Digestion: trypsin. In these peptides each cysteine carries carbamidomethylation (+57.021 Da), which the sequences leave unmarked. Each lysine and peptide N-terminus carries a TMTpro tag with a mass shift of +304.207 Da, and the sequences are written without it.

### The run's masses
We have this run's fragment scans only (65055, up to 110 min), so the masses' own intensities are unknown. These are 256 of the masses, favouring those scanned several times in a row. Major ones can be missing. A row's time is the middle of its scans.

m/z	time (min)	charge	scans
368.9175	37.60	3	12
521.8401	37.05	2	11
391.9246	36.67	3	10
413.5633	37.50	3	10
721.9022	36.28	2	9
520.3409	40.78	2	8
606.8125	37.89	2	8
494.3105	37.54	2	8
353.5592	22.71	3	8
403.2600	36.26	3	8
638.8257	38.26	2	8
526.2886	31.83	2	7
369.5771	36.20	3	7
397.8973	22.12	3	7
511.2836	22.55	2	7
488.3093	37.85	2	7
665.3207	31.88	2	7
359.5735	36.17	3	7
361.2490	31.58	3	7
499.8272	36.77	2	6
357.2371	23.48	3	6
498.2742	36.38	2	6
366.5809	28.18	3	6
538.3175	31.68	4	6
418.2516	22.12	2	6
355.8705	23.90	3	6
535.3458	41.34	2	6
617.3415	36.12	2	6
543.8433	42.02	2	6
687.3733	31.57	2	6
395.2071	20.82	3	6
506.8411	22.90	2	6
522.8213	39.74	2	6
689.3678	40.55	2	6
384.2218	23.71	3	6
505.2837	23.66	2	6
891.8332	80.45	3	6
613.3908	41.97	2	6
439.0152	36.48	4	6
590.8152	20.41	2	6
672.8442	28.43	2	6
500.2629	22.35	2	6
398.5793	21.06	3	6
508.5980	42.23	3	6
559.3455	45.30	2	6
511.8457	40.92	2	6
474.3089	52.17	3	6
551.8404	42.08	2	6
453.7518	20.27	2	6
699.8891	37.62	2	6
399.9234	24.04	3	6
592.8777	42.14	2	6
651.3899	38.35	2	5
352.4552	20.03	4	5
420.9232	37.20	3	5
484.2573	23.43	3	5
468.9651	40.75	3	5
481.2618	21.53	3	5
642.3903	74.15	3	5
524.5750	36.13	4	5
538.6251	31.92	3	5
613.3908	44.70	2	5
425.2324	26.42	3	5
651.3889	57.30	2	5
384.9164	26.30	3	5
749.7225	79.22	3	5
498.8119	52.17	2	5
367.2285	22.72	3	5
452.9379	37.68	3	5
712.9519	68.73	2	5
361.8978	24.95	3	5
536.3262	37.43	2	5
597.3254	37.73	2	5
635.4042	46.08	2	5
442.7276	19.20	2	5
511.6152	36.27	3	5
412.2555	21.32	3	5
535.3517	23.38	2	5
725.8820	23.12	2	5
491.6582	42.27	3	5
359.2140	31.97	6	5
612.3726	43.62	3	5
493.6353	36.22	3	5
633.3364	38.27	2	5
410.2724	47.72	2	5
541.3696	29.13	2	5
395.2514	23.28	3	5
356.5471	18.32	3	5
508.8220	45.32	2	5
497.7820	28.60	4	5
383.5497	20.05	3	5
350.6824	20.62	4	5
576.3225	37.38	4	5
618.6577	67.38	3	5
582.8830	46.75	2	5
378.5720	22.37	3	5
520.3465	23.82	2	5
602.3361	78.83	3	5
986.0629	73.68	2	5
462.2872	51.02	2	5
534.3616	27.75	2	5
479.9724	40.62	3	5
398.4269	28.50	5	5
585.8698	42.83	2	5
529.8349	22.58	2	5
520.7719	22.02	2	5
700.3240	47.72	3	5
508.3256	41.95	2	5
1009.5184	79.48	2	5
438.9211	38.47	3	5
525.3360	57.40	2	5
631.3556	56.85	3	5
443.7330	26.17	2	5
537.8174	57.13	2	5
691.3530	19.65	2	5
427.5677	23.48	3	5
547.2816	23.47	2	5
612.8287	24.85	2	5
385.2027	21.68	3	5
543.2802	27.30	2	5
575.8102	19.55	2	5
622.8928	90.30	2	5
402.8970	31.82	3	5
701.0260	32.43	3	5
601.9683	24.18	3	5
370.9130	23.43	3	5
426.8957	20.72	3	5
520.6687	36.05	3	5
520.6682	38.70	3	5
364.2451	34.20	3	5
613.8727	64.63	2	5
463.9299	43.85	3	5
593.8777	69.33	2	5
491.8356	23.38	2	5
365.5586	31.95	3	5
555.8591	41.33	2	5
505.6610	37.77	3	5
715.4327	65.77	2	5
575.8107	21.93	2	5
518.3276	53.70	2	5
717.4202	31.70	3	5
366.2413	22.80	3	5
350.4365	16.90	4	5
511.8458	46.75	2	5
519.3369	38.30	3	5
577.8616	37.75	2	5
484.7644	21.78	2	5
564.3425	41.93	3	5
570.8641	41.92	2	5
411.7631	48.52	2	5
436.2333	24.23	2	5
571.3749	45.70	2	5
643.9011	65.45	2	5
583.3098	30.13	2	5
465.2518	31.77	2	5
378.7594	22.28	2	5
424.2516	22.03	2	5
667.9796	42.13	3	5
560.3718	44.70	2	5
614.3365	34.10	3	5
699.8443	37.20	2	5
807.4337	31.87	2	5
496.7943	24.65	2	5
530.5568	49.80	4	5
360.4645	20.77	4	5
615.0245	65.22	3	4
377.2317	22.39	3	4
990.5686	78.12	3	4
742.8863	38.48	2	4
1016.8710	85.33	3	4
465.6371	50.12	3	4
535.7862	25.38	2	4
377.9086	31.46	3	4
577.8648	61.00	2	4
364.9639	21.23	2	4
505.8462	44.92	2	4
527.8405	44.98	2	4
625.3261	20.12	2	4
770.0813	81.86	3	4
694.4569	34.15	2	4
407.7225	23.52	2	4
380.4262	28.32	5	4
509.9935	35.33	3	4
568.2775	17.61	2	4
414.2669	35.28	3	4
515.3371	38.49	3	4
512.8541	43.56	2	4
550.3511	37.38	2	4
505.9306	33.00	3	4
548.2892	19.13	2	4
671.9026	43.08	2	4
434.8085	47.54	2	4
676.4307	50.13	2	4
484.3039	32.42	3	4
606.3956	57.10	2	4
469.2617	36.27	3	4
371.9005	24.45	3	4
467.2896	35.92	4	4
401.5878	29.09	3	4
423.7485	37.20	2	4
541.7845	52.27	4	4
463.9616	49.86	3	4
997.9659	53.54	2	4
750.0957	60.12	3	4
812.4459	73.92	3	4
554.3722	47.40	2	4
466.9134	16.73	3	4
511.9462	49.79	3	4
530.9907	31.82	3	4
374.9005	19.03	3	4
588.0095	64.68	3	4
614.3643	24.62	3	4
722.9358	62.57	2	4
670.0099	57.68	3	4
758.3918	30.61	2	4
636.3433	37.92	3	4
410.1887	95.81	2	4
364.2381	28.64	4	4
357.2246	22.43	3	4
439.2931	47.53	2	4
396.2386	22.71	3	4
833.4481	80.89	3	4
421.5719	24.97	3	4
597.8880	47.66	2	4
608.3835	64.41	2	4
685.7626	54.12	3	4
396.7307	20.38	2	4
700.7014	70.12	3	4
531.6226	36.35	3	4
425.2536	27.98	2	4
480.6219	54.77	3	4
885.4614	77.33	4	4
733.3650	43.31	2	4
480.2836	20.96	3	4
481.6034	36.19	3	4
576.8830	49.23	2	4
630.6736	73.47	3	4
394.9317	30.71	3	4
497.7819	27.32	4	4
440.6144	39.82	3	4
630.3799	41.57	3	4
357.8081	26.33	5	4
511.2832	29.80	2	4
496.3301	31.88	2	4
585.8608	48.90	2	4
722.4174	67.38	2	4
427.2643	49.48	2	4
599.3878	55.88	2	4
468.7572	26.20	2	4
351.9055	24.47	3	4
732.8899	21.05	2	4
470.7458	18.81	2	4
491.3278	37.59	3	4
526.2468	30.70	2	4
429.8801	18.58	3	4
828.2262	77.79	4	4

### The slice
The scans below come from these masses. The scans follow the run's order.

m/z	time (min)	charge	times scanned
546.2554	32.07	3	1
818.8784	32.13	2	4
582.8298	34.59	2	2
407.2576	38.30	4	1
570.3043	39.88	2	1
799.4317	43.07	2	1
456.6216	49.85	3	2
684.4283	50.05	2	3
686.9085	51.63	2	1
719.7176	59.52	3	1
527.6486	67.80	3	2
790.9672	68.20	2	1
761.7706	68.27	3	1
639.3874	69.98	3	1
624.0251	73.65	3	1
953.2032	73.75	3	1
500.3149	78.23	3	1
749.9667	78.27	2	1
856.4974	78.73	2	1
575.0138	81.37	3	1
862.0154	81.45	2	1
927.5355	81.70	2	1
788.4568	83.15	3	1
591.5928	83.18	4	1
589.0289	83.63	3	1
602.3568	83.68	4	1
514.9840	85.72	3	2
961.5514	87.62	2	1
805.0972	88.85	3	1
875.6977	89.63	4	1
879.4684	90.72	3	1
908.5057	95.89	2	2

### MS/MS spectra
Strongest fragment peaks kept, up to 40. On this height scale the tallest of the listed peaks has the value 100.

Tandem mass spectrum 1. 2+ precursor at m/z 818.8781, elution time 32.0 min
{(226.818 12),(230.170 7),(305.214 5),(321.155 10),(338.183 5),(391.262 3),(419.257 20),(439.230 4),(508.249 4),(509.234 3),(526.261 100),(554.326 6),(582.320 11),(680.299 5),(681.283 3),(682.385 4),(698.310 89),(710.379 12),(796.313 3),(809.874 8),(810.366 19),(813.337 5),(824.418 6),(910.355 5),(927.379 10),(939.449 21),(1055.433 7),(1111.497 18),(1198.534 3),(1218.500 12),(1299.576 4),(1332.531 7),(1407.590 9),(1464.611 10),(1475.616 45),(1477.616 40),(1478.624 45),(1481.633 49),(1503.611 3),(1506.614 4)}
Candidates:
1) NYQNDGDSTYR, 99%
Matched peaks:
305.214 → tag ion
321.155 → y_2-NH3
338.183 → y_2
391.262 → a_1
419.257 → b_1
439.230 → y_3
508.249 → y_4-H2O
509.234 → y_4-NH3
526.261 → y_4
554.326 → a_2
582.320 → b_2
680.299 → y_6-H2O
681.283 → y_6-NH3
682.385 → a_3
698.310 → y_6
710.379 → b_3
796.313 → y_7-NH3
809.874 → precursor-H2O^2
810.366 → precursor-NH3^2
813.337 → y_7
824.418 → b_4
910.355 → y_8-NH3
927.379 → y_8
939.449 → b_5
1055.433 → y_9
1111.497 → b_7
1198.534 → b_8
1218.500 → y_10
1299.576 → b_9

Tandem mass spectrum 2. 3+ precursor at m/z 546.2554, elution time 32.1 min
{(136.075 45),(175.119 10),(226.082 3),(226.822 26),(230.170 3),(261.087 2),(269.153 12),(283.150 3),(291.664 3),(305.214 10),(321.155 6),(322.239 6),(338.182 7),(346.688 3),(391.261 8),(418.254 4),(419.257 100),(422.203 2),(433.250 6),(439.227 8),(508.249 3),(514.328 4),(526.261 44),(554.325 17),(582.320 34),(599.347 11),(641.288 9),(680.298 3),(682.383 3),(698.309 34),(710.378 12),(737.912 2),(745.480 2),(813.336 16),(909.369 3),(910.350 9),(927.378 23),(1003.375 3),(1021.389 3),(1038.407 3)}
Same neutral mass as scan 1, in a different charge state and at about the same time. Shared peaks include that scan's b_2, b_3, y_2, y_3, y_4, y_6, y_7 and y_8.
Candidates:
1) NYQNDGDSTYR, 99%
Matched peaks:
136.075 → Y immonium
175.119 → y_1
305.214 → tag ion
321.155 → y_2-NH3
338.182 → y_2
391.261 → a_1
419.257 → b_1
422.203 → y_3-NH3
439.227 → y_3
508.249 → y_4-H2O
526.261 → y_4
554.325 → a_2
582.320 → b_2
641.288 → y_5
680.298 → y_6-H2O
682.383 → a_3
698.309 → y_6
710.378 → b_3
813.336 → y_7
909.369 → y_8-H2O
910.350 → y_8-NH3
927.378 → y_8
1038.407 → y_9-NH3

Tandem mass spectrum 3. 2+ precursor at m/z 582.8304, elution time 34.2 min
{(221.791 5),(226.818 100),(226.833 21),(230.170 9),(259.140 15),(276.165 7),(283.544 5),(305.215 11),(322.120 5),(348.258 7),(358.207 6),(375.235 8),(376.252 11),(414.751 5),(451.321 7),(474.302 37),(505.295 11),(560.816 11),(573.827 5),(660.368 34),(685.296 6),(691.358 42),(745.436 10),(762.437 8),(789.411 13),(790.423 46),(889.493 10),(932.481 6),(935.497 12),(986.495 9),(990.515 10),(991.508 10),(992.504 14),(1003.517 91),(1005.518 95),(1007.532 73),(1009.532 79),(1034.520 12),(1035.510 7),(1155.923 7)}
Candidates:
1) AEGEVVTR, 99%
Matched peaks:
259.140 → y_2-NH3
276.165 → y_2
305.215 → tag ion
348.258 → a_1
358.207 → y_3-NH3
375.235 → y_3
376.252 → b_1
474.302 → y_4
505.295 → b_2
573.827 → precursor-H2O^2
660.368 → y_6
691.358 → b_4
789.411 → y_7
790.423 → b_5
889.493 → b_6

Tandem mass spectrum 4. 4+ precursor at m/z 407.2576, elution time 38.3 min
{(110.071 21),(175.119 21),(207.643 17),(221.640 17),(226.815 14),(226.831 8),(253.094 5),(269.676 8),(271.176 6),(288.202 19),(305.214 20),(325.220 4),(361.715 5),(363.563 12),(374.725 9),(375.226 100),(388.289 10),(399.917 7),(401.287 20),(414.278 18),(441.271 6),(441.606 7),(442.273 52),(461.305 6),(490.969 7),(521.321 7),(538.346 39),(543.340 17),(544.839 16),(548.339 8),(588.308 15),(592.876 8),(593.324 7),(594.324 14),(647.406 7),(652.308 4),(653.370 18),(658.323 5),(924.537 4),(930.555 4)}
Candidates:
1) HVKDHILR, 99%
Matched peaks:
110.071 → H immonium
175.119 → y_1
221.640 → b_1^2
253.094 → internal-DH
269.676 → y_4^2
271.176 → b_2^2
288.202 → y_2
305.214 → tag ion
325.220 → b_3^3
363.563 → b_4^3
401.287 → y_3
414.278 → a_1
442.273 → b_1
521.321 → y_4-NH3
538.346 → y_4
543.340 → y_6^2
544.839 → b_4^2
548.339 → internal-KD
592.876 → y_7^2
647.406 → internal-VKD
653.370 → y_5

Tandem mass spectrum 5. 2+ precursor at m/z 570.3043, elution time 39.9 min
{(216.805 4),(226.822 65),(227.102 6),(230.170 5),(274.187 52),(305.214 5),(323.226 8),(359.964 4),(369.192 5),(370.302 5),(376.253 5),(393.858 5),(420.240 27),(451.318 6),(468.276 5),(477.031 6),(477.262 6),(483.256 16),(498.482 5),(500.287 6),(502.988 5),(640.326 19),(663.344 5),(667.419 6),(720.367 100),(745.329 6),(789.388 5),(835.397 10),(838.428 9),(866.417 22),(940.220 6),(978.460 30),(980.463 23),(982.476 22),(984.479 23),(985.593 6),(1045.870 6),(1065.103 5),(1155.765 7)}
Candidates:
1) N[+0.9840]GYPEVR, 95%
Matched peaks:
227.102 → internal-PE
274.187 → y_2
305.214 → tag ion
420.240 → b_1
477.262 → b_2
483.256 → y_4-NH3
500.287 → y_4
640.326 → b_3
663.344 → y_5
720.367 → y_6
838.428 → a_5
866.417 → b_5

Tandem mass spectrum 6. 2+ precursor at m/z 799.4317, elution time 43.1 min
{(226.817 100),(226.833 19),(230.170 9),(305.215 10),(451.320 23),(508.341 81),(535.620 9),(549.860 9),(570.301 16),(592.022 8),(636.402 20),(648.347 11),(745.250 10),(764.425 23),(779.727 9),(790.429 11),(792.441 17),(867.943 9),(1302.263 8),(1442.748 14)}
Candidates: no confident match

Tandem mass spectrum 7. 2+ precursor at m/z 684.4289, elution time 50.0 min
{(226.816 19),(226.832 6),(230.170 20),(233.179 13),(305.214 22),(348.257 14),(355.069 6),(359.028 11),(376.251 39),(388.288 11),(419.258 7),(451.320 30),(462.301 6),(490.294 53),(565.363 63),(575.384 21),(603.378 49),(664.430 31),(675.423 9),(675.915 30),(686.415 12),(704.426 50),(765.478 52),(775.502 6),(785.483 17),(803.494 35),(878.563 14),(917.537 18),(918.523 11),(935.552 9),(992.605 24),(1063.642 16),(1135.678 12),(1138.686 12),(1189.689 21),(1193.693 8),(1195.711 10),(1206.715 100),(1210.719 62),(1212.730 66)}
Candidates:
1) ANITVNK, 99%
Matched peaks:
305.214 → tag ion
348.257 → a_1
376.251 → b_1
451.320 → y_1
462.301 → a_2
490.294 → b_2
565.363 → y_2
575.384 → a_3
603.378 → b_3
664.430 → y_3
675.423 → precursor-H2O^2
675.915 → precursor-NH3^2
686.415 → b_4-H2O
704.426 → b_4
765.478 → y_4
775.502 → a_5
785.483 → b_5-H2O
803.494 → b_5
878.563 → y_5
917.537 → b_6
992.605 → y_6

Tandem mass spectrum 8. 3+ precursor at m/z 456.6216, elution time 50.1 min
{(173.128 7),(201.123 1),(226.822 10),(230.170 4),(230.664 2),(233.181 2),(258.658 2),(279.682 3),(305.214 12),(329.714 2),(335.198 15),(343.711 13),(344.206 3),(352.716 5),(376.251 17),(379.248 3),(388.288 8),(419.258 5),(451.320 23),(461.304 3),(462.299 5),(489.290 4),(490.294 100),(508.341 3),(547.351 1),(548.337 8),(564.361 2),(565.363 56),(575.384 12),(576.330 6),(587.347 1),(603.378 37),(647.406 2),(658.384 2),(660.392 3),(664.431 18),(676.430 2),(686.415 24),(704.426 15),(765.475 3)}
Same neutral mass as scan 7, in a different charge state and at about the same time. The peaks in common include scan 7's b_1, b_2, b_3, b_4, y_1, y_2, y_3 and y_4.
Candidates:
1) ANITVNK, 99%
Matched peaks:
173.128 → internal-TV-CO
201.123 → internal-TV
305.214 → tag ion
376.251 → b_1
451.320 → y_1
462.299 → a_2
490.294 → b_2
547.351 → y_2-H2O
548.337 → y_2-NH3
565.363 → y_2
575.384 → a_3
603.378 → b_3
647.406 → y_3-NH3
664.431 → y_3
676.430 → a_4
686.415 → b_4-H2O
704.426 → b_4
765.475 → y_4

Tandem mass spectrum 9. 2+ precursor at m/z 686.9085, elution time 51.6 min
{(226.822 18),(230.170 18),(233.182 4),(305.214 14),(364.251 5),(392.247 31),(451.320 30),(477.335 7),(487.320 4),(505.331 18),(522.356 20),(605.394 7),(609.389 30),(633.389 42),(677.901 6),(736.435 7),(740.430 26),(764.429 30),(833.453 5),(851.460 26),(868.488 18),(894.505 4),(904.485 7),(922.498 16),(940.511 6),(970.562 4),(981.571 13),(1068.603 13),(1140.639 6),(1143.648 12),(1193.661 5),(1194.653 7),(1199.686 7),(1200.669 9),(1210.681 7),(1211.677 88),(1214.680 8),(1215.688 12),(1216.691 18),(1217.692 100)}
Candidates:
1) SLQMSAK, 99%
Matched peaks:
305.214 → tag ion
364.251 → a_1
392.247 → b_1
451.320 → y_1
477.335 → a_2
487.320 → b_2-H2O
505.331 → b_2
522.356 → y_2
605.394 → a_3
609.389 → y_3
633.389 → b_3
677.901 → precursor-H2O^2
736.435 → a_4
740.430 → y_4
764.429 → b_4
833.453 → b_5-H2O
851.460 → b_5
868.488 → y_5
894.505 → a_6
904.485 → b_6-H2O
922.498 → b_6
981.571 → y_6

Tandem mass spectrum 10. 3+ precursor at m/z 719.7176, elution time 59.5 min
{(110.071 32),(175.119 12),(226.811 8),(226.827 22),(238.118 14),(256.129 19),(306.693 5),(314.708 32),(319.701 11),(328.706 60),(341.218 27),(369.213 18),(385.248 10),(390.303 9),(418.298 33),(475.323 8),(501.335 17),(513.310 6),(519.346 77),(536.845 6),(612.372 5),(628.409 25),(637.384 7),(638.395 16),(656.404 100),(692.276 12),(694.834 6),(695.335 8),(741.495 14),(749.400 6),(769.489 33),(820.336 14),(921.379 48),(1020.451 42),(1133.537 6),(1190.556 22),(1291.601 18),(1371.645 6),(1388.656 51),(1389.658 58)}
Candidates:
1) ITHIPTGIVTQCQNDR, 99%
Matched peaks:
110.071 → H immonium
175.119 → y_1
238.118 → internal-PTG-H2O
256.129 → internal-PTG
319.701 → b_3-H2O^2
328.706 → b_3^2
369.213 → internal-IPTG
385.248 → b_4^2
390.303 → a_1
418.298 → b_1
501.335 → b_2-H2O
519.346 → b_2
628.409 → a_3
638.395 → b_3-H2O
656.404 → b_3
692.276 → y_5
694.834 → y_12^2
695.335 → y_12^2 M+1
741.495 → a_4
769.489 → b_4
820.336 → y_6
921.379 → y_7
1020.451 → y_8
1133.537 → y_9
1190.556 → y_10
1291.601 → y_11
1388.656 → y_12
1389.658 → y_12 M+1

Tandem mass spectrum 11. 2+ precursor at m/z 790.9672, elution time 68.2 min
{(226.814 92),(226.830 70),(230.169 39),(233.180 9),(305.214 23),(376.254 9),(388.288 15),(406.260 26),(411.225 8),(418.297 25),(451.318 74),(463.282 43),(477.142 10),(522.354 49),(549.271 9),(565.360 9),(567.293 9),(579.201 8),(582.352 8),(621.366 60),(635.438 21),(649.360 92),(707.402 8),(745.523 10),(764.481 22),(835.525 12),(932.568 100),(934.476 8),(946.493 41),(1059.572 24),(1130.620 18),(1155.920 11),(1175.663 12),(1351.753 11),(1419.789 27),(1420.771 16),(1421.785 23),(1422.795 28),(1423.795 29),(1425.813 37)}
Candidates:
1) TGWPAEIAK, 99%
Matched peaks:
305.214 → tag ion
406.260 → b_1
411.225 → internal-PAEI
451.318 → y_1
463.282 → b_2
522.354 → y_2
621.366 → a_3
635.438 → y_3
649.360 → b_3
764.481 → y_4
835.525 → y_5
932.568 → y_6
946.493 → b_6
1059.572 → b_7
1130.620 → b_8
1175.663 → y_8

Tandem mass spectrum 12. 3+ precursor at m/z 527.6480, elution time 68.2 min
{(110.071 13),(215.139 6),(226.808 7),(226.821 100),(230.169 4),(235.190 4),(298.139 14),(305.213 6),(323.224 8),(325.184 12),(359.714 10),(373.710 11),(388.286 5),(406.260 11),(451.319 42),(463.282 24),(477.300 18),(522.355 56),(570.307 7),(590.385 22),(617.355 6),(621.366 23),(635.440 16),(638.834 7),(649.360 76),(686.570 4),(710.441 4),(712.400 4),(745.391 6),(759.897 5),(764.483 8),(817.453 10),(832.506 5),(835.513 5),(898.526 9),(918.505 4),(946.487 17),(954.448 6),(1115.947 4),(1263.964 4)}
Same neutral mass as scan 11, at another charge and at about the same time. The peaks in common include that scan's b_2, b_3, b_6, y_1, y_2, y_3, y_4 and y_5.
Candidates:
1) TGWPAEIAK, 99%
Matched peaks:
298.139 → internal-PAE
305.213 → tag ion
406.260 → b_1
451.319 → y_1
463.282 → b_2
522.355 → y_2
621.366 → a_3
635.440 → y_3
649.360 → b_3
764.483 → y_4
817.453 → b_5
835.513 → y_5
946.487 → b_6

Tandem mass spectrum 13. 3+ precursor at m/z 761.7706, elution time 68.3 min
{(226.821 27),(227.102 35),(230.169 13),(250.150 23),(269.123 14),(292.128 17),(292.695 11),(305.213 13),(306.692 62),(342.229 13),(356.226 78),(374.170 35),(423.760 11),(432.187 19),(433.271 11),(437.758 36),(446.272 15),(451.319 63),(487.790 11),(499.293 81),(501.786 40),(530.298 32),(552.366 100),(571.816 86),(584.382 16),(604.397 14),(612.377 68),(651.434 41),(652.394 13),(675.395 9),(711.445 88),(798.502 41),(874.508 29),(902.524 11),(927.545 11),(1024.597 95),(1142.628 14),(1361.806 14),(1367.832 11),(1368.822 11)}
Candidates:
1) GHIVYQGTVPEFVTK, 99%
Matched peaks:
227.102 → internal-PE
250.150 → b_2^2
292.128 → internal-YQ
305.213 → tag ion
306.692 → b_3^2
356.226 → b_4^2
374.170 → internal-PEF
437.758 → b_5^2
451.319 → y_1
499.293 → b_2
501.786 → b_6^2
530.298 → b_7^2
552.366 → y_2
571.816 → b_8-H2O^2
584.382 → a_3
612.377 → b_3
651.434 → y_3
711.445 → b_4
798.502 → y_4
874.508 → b_5
927.545 → y_5
1024.597 → y_6
1142.628 → b_8-H2O

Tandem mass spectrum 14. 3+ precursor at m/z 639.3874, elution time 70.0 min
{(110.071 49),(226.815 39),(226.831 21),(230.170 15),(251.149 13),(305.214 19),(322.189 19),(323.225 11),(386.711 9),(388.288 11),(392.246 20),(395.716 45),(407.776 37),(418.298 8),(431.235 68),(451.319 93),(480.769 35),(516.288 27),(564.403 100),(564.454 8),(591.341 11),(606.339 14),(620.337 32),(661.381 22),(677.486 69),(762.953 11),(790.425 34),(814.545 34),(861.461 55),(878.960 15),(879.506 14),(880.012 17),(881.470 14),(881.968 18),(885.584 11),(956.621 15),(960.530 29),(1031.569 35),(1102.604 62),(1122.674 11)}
Candidates:
1) SPTAEAVAAHLIK, 99%
Matched peaks:
110.071 → H immonium
251.149 → internal-HL
305.214 → tag ion
322.189 → internal-AHL
392.246 → b_1
407.776 → y_4^2
451.319 → y_1
564.403 → y_2
620.337 → b_10^2
661.381 → b_4
677.486 → y_3
762.953 → y_12^2
790.425 → b_5
814.545 → y_4
861.461 → b_6
885.584 → y_5
956.621 → y_6
960.530 → b_7
1031.569 → b_8
1102.604 → b_9

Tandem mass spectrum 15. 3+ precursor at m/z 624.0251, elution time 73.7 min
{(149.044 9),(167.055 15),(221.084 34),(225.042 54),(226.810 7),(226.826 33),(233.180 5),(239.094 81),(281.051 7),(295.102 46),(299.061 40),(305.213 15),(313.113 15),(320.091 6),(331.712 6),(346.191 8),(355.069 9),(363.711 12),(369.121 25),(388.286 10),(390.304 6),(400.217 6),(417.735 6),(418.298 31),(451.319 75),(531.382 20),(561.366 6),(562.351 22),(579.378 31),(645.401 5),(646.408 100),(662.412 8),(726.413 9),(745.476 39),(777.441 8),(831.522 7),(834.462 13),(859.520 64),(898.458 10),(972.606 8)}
Candidates:
1) LIDVNLGDM[+15.9949]QK, 99%
Matched peaks:
305.213 → tag ion
320.091 → internal-GDM[+15.9949]
331.712 → y_3-CH4SO^2
363.711 → y_3^2
390.304 → a_1
418.298 → b_1
451.319 → y_1
531.382 → b_2
561.366 → y_2-H2O
562.351 → y_2-NH3
579.378 → y_2
646.408 → b_3
662.412 → y_3-CH4SO
726.413 → y_3
745.476 → b_4
777.441 → y_4-CH4SO
831.522 → a_5
834.462 → y_5-CH4SO
859.520 → b_5
898.458 → y_5
972.606 → b_6

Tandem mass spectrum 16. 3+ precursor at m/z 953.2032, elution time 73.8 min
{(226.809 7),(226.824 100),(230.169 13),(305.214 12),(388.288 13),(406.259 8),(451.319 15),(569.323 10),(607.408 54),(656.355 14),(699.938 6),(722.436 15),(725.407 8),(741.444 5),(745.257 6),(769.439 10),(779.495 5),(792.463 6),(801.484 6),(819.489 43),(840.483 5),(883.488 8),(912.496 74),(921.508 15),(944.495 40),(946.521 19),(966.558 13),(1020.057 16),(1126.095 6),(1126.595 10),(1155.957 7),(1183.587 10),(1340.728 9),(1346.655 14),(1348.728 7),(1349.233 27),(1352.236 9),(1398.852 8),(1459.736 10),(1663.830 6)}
Candidates:
1) TYSINEGNYIKFPN[+0.9840]GVK, 99%
Matched peaks:
305.214 → tag ion
406.259 → b_1
451.319 → y_1
569.323 → b_2
607.408 → y_3
656.355 → b_3
699.938 → y_7^2
722.436 → y_4
741.444 → a_4
769.439 → b_4
819.489 → y_5
883.488 → b_5
946.521 → b_11^2
966.558 → y_6
1020.057 → b_12^2
1126.095 → b_14^2
1126.595 → b_14^2 M+1
1183.587 → b_8
1346.655 → b_9
1398.852 → y_7
1459.736 → b_10

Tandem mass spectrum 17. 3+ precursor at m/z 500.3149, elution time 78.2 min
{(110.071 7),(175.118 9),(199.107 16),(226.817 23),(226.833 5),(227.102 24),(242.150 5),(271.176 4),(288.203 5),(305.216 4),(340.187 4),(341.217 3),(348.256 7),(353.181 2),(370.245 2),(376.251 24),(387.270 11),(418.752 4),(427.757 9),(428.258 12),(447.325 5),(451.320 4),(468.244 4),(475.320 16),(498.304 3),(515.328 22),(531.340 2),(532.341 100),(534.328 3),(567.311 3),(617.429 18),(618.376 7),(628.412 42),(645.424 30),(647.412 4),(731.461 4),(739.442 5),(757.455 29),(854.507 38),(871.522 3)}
Candidates:
1) AVGLPEIQVIR, 99%
Matched peaks:
175.118 → y_1
199.107 → internal-PE-CO
227.102 → internal-PE
242.150 → internal-IQ
271.176 → y_2-NH3
288.203 → y_2
305.216 → tag ion
340.187 → internal-LPE
341.217 → internal-IQV
348.256 → a_1
370.245 → y_3-NH3
376.251 → b_1
387.270 → y_3
418.752 → y_7-H2O^2
427.757 → y_7^2
447.325 → a_2
468.244 → internal-PEIQ
475.320 → b_2
498.304 → y_4-NH3
515.328 → y_4
532.341 → b_3
567.311 → internal-PEIQV
617.429 → a_4
628.412 → y_5
645.424 → b_4
739.442 → y_6-H2O
757.455 → y_6
854.507 → y_7
871.522 → b_6

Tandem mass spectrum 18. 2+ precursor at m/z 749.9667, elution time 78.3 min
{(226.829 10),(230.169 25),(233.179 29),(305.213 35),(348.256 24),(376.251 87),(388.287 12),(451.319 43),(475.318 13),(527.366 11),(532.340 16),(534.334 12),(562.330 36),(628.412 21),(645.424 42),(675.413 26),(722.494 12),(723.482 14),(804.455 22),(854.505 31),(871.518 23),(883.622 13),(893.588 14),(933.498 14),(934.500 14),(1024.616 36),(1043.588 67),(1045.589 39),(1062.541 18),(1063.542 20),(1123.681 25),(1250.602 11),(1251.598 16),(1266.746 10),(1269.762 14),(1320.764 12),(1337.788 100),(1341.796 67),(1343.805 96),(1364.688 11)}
Same neutral mass as scan 17, at another charge and at about the same time. Recurring here: scan 17's b_1, b_2, b_3, b_4, b_6, y_5 and y_7.
Candidates:
1) AVGLPEIQVIR, 99%
Matched peaks:
305.213 → tag ion
348.256 → a_1
376.251 → b_1
475.318 → b_2
532.340 → b_3
628.412 → y_5
645.424 → b_4
854.505 → y_7
871.518 → b_6
1024.616 → y_9
1123.681 → y_10
Probable second peptide in the scan: AWLEEEMGIKK/3 at m/z 749.44, with y_1 451.319, b_2 562.330, b_3 675.413, b_4 804.455, y_2 883.622, b_5 933.498, b_6 1062.541, b_8 1250.602

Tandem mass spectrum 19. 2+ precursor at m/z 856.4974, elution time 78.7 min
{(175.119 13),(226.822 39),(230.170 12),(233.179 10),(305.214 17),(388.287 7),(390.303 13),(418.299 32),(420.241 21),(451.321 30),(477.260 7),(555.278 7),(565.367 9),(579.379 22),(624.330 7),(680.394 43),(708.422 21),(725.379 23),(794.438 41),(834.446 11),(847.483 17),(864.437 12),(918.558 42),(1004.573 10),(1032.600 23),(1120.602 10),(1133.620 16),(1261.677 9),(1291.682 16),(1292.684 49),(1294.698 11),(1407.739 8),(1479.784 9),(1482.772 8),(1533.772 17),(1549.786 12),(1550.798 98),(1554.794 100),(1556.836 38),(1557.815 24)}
Candidates:
1) LFDNPLEQK, 99%
Matched peaks:
305.214 → tag ion
390.303 → a_1
418.299 → b_1
451.321 → y_1
565.367 → b_2
579.379 → y_2
680.394 → b_3
708.422 → y_3
794.438 → b_4
918.558 → y_5
1004.573 → b_6
1032.600 → y_6
1133.620 → b_7
1261.677 → b_8
1294.698 → y_8

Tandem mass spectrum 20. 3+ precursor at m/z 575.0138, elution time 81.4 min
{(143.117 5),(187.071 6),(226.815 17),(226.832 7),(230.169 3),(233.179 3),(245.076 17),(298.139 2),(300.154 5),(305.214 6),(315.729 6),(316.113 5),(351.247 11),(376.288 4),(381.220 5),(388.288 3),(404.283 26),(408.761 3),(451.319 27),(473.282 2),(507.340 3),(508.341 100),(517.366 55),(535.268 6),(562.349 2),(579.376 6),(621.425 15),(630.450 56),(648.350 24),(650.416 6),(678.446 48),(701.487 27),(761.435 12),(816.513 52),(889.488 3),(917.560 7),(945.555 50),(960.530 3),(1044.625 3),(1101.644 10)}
Candidates:
1) DDLIQALAQK, 99%
Matched peaks:
305.214 → tag ion
451.319 → y_1
473.282 → y_6-NH3^2
535.268 → b_2
562.349 → y_2-NH3
579.376 → y_2
648.350 → b_3
650.416 → y_3
761.435 → b_4
889.488 → b_5
960.530 → b_6

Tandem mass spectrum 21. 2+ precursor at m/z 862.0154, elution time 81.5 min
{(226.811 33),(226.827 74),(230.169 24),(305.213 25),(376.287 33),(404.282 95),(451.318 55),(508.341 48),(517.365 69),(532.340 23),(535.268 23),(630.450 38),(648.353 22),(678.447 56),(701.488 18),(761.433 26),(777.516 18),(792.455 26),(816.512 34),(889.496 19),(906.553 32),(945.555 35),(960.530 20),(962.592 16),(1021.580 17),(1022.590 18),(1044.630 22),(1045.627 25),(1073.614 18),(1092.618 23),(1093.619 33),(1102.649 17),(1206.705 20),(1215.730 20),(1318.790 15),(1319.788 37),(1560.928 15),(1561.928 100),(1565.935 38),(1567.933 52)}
Same neutral mass as scan 20, at another charge and at about the same time. Recurring here: that scan's b_2, b_3, b_4, b_5, b_6 and y_1.
Candidates:
1) DDLIQALAQK, 99%
Matched peaks:
305.213 → tag ion
451.318 → y_1
535.268 → b_2
648.353 → b_3
761.433 → b_4
889.496 → b_5
945.555 → y_6-NH3
960.530 → b_6
962.592 → y_6
1073.614 → b_7
Probable second peptide in the scan: VLLADEVGLGK/2 at m/z 861.54, with y_2 508.341, b_2 517.365, b_3 630.450, y_4 678.447, b_4 701.488, y_5 777.516, b_5 816.512, y_6 906.553, y_7 1021.580, b_7 1044.630, y_8 1092.618, y_10 1318.790

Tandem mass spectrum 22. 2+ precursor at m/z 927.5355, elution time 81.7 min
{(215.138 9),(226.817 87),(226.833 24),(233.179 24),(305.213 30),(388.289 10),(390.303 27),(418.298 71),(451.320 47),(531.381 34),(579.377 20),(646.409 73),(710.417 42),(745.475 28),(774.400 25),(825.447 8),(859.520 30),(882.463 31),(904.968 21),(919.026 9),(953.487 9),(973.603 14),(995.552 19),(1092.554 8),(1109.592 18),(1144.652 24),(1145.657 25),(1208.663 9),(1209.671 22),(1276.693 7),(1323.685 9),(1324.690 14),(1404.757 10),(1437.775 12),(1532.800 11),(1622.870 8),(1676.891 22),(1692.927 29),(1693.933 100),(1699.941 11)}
Compared with scan 15, this peptide measures about 16.00 Da lighter. Shared peaks include that scan's b_1, b_2, b_3, b_4, b_5, y_1 and y_2. Shifted by that mass: scan 15's y_3 to 710.417, y_5 to 882.463.
Candidates:
1) LIDVNLGDMQK, 99%
Matched peaks:
305.213 → tag ion
390.303 → a_1
418.298 → b_1
451.320 → y_1
531.381 → b_2
579.377 → y_2
646.409 → b_3
710.417 → y_3
745.475 → b_4
825.447 → y_4
859.520 → b_5
882.463 → y_5
919.026 → precursor-NH3^2
995.552 → y_6
1109.592 → y_7
1144.652 → b_8
1145.657 → b_8 M+1
1208.663 → y_8
1323.685 → y_9
1324.690 → y_9 M+1

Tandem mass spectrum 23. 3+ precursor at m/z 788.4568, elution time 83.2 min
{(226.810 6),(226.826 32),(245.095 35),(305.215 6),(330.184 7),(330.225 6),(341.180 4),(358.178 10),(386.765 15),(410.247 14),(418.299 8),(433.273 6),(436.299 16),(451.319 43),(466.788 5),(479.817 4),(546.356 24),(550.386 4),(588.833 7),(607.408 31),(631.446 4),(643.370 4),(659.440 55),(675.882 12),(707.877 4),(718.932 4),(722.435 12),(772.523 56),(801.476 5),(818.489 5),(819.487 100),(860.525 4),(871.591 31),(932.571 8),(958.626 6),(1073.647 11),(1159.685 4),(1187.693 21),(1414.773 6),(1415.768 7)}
Candidates:
1) GALLLVSDNPM[+15.9949]IPDGVK, 99%
Matched peaks:
245.095 → internal-PM[+15.9949]
305.215 → tag ion
358.178 → internal-PM[+15.9949]I
410.247 → y_5^2
433.273 → b_2
451.319 → y_1
466.788 → y_6^2
546.356 → b_3
550.386 → y_2
588.833 → y_8^2
607.408 → y_3
631.446 → a_4
659.440 → b_4
722.435 → y_4
772.523 → b_5
801.476 → y_5-H2O
819.487 → y_5
871.591 → b_6
932.571 → y_6
958.626 → b_7
1073.647 → b_8
1187.693 → b_9

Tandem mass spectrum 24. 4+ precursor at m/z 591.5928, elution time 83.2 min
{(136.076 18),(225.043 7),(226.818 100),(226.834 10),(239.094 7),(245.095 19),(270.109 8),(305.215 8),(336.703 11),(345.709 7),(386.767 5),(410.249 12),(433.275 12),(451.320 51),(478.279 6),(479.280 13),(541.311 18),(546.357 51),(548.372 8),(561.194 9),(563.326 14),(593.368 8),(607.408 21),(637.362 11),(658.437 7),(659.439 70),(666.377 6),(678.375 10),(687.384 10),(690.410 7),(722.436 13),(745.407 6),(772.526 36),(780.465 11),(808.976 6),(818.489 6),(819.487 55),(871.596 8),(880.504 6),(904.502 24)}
Same neutral mass as scan 23, at another charge and at about the same time. Shared peaks include scan 23's b_4, b_5, b_6, y_1, y_3, y_4, y_5 and y_5^2.
Candidates:
1) GALLLVSDNPM[+15.9949]IPDGVK, 99%
Matched peaks:
245.095 → internal-PM[+15.9949]
270.109 → internal-PDG
305.215 → tag ion
410.249 → y_5^2
433.275 → b_2
451.320 → y_1
546.357 → b_3
607.408 → y_3
659.439 → b_4
722.436 → y_4
772.526 → b_5
819.487 → y_5
871.596 → b_6

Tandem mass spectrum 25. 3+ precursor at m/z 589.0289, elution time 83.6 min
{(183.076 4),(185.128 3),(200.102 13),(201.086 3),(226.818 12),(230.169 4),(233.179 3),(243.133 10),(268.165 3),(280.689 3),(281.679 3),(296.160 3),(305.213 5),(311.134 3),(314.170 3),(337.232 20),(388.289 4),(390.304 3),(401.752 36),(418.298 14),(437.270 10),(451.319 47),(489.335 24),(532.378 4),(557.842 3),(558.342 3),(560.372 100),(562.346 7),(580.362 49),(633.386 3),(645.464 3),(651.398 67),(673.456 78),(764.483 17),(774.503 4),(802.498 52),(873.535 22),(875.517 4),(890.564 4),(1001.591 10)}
Candidates:
1) LAALEAQLAEK, 99%
Matched peaks:
183.076 → internal-EA-H2O
185.128 → internal-AL
200.102 → internal-AQ
201.086 → internal-EA
243.133 → internal-LE
281.679 → y_2-H2O^2
296.160 → internal-ALE-H2O
305.213 → tag ion
314.170 → internal-ALE
390.304 → a_1
418.298 → b_1
451.319 → y_1
489.335 → b_2
532.378 → a_3
560.372 → b_3
562.346 → y_2-H2O
580.362 → y_2
633.386 → y_3-H2O
645.464 → a_4
651.398 → y_3
673.456 → b_4
764.483 → y_4
774.503 → a_5
802.498 → b_5
873.535 → b_6
875.517 → y_5-NH3
1001.591 → b_7

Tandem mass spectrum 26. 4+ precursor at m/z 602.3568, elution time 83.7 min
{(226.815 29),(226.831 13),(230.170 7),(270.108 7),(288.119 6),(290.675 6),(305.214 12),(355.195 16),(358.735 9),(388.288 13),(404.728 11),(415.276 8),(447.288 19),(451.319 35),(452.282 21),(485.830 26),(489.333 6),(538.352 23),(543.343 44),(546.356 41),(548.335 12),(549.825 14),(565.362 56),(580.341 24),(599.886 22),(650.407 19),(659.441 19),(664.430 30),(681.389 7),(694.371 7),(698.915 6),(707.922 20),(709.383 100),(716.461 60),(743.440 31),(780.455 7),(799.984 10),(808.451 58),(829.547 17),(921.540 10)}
Candidates:
1) FQEVIADTIDKSK, 99%
Matched peaks:
270.108 → internal-ADT-H2O
288.119 → internal-ADT
305.214 → tag ion
451.319 → y_1
452.282 → b_1
485.830 → y_3^2
538.352 → y_2
543.343 → y_4^2
548.335 → internal-DK
580.341 → b_2
599.886 → y_5^2
650.407 → y_6^2
681.389 → a_3
698.915 → y_7-H2O^2
707.922 → y_7^2
709.383 → b_3
743.440 → y_8^2
780.455 → a_4
799.984 → y_9^2
808.451 → b_4
921.540 → b_5

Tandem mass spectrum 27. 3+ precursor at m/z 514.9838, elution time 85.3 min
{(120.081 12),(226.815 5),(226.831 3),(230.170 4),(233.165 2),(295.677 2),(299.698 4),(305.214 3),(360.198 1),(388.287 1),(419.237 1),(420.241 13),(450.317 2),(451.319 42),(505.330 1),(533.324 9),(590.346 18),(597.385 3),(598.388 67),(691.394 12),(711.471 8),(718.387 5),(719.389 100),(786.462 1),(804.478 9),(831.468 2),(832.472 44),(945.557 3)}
Candidates:
1) DIGELIFK, 95%
Matched peaks:
120.081 → F immonium
299.698 → y_2^2
305.214 → tag ion
420.241 → b_1
451.319 → y_1
505.330 → a_2
533.324 → b_2
590.346 → b_3
598.388 → y_2
691.394 → a_4
711.471 → y_3
719.389 → b_4
804.478 → a_5
832.472 → b_5
945.557 → b_6

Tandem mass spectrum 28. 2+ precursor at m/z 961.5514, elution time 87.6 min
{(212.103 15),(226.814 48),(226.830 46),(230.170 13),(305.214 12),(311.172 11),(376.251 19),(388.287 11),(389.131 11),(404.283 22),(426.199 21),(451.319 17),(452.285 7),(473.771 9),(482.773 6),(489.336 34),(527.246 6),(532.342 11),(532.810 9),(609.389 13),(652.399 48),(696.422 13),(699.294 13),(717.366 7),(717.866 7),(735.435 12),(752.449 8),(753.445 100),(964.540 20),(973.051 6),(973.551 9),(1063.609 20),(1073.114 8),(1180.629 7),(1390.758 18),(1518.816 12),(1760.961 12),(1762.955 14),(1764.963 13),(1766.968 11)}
Candidates: none found

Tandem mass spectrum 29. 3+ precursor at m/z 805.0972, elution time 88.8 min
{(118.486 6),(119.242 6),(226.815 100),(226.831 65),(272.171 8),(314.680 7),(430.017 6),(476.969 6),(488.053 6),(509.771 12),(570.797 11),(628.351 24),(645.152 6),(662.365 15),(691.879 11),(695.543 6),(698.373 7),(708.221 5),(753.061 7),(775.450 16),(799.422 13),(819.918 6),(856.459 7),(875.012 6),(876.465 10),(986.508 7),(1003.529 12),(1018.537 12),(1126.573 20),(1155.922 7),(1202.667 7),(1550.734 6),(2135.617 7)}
Candidates:
1) LEDINELAAHFLDAERPR, 99%
Matched peaks:
272.171 → y_2
314.680 → y_5^2
570.797 → y_9^2
628.351 → y_5
662.365 → b_3
698.373 → y_12^2
775.450 → b_4
799.422 → precursor-NH3^3
819.918 → y_14^2
856.459 → y_7
876.465 → y_15^2
986.508 → y_8-NH3
1003.529 → y_8
1018.537 → b_6

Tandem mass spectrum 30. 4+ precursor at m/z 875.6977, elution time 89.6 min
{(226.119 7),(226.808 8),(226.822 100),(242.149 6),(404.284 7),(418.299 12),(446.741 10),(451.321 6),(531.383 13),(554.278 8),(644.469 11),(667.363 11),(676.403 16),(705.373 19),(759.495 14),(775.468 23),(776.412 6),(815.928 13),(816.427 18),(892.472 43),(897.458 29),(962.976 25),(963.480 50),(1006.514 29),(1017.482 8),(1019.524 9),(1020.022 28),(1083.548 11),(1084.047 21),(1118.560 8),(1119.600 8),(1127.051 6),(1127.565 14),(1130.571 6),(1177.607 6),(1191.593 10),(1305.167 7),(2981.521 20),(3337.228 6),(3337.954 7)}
Candidates:
1) VADDAPLMERVEYMLQSQINPQLAGHGGR, 99%
Matched peaks:
226.119 → internal-PQ
242.149 → internal-LQ
404.284 → b_1
446.741 → y_9^2
554.278 → y_6
667.363 → y_7
705.373 → b_4
776.412 → b_5
815.928 → b_12^2
816.427 → b_12^2 M+1
892.472 → y_9
897.458 → b_13^2
962.976 → b_14^2
963.480 → b_14^2 M+1
1006.514 → y_10
1019.524 → b_15^2
1083.548 → b_16^2
1084.047 → b_16^2 M+1
1118.560 → b_17-NH3^2
1119.600 → y_11
1127.051 → b_17^2
1127.565 → y_20^2
1305.167 → y_23-H2O^2

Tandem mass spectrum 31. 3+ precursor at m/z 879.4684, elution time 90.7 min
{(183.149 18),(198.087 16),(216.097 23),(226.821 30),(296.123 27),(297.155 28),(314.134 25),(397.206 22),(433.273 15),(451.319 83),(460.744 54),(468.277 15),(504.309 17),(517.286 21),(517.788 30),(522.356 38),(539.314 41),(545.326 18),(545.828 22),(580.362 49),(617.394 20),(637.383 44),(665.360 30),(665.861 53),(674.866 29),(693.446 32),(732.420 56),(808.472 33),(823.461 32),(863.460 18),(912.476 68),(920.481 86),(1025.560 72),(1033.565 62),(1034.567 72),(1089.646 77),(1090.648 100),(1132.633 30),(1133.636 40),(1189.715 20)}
Candidates:
1) YAPFEIPSEIYAQWDAK, 99%
Matched peaks:
296.123 → internal-PSE-H2O
314.134 → internal-PSE
451.319 → y_1
468.277 → b_1
522.356 → y_2
539.314 → b_2
637.383 → y_3
823.461 → y_4
912.476 → b_5
1025.560 → b_6

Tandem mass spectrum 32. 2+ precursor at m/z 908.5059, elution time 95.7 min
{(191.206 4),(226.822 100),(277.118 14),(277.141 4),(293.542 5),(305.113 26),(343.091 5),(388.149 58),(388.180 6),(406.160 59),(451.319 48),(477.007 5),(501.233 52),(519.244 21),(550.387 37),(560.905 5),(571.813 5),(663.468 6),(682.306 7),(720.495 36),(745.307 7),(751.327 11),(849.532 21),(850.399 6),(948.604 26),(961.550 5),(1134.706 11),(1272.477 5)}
Candidates: not identified

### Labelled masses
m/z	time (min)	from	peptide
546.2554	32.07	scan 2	NYQNDGDSTYR
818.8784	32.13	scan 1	NYQNDGDSTYR
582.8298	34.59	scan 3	AEGEVVTR
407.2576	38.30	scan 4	HVKDHILR
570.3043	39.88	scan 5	N[+0.9840]GYPEVR
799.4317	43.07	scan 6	unknown
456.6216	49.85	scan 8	ANITVNK
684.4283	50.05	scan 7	ANITVNK
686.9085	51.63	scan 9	SLQMSAK
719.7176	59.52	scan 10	ITHIPTGIVTQCQNDR
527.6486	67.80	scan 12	TGWPAEIAK
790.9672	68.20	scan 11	TGWPAEIAK
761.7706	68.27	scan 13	GHIVYQGTVPEFVTK
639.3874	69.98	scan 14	SPTAEAVAAHLIK
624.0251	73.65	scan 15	LIDVNLGDM[+15.9949]QK
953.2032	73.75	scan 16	TYSINEGNYIKFPN[+0.9840]GVK
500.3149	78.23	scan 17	AVGLPEIQVIR
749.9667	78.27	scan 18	AVGLPEIQVIR
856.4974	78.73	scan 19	LFDNPLEQK
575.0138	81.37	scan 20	DDLIQALAQK
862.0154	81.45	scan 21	DDLIQALAQK
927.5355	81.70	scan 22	LIDVNLGDMQK
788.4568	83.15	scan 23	GALLLVSDNPM[+15.9949]IPDGVK
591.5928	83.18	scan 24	GALLLVSDNPM[+15.9949]IPDGVK
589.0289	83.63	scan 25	LAALEAQLAEK
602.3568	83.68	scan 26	FQEVIADTIDKSK
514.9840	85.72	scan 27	DIGELIFK
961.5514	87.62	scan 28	unknown
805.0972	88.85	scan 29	LEDINELAAHFLDAERPR
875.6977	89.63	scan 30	VADDAPLMERVEYMLQSQINPQLAGHGGR
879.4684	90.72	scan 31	YAPFEIPSEIYAQWDAK
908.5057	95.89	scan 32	unknown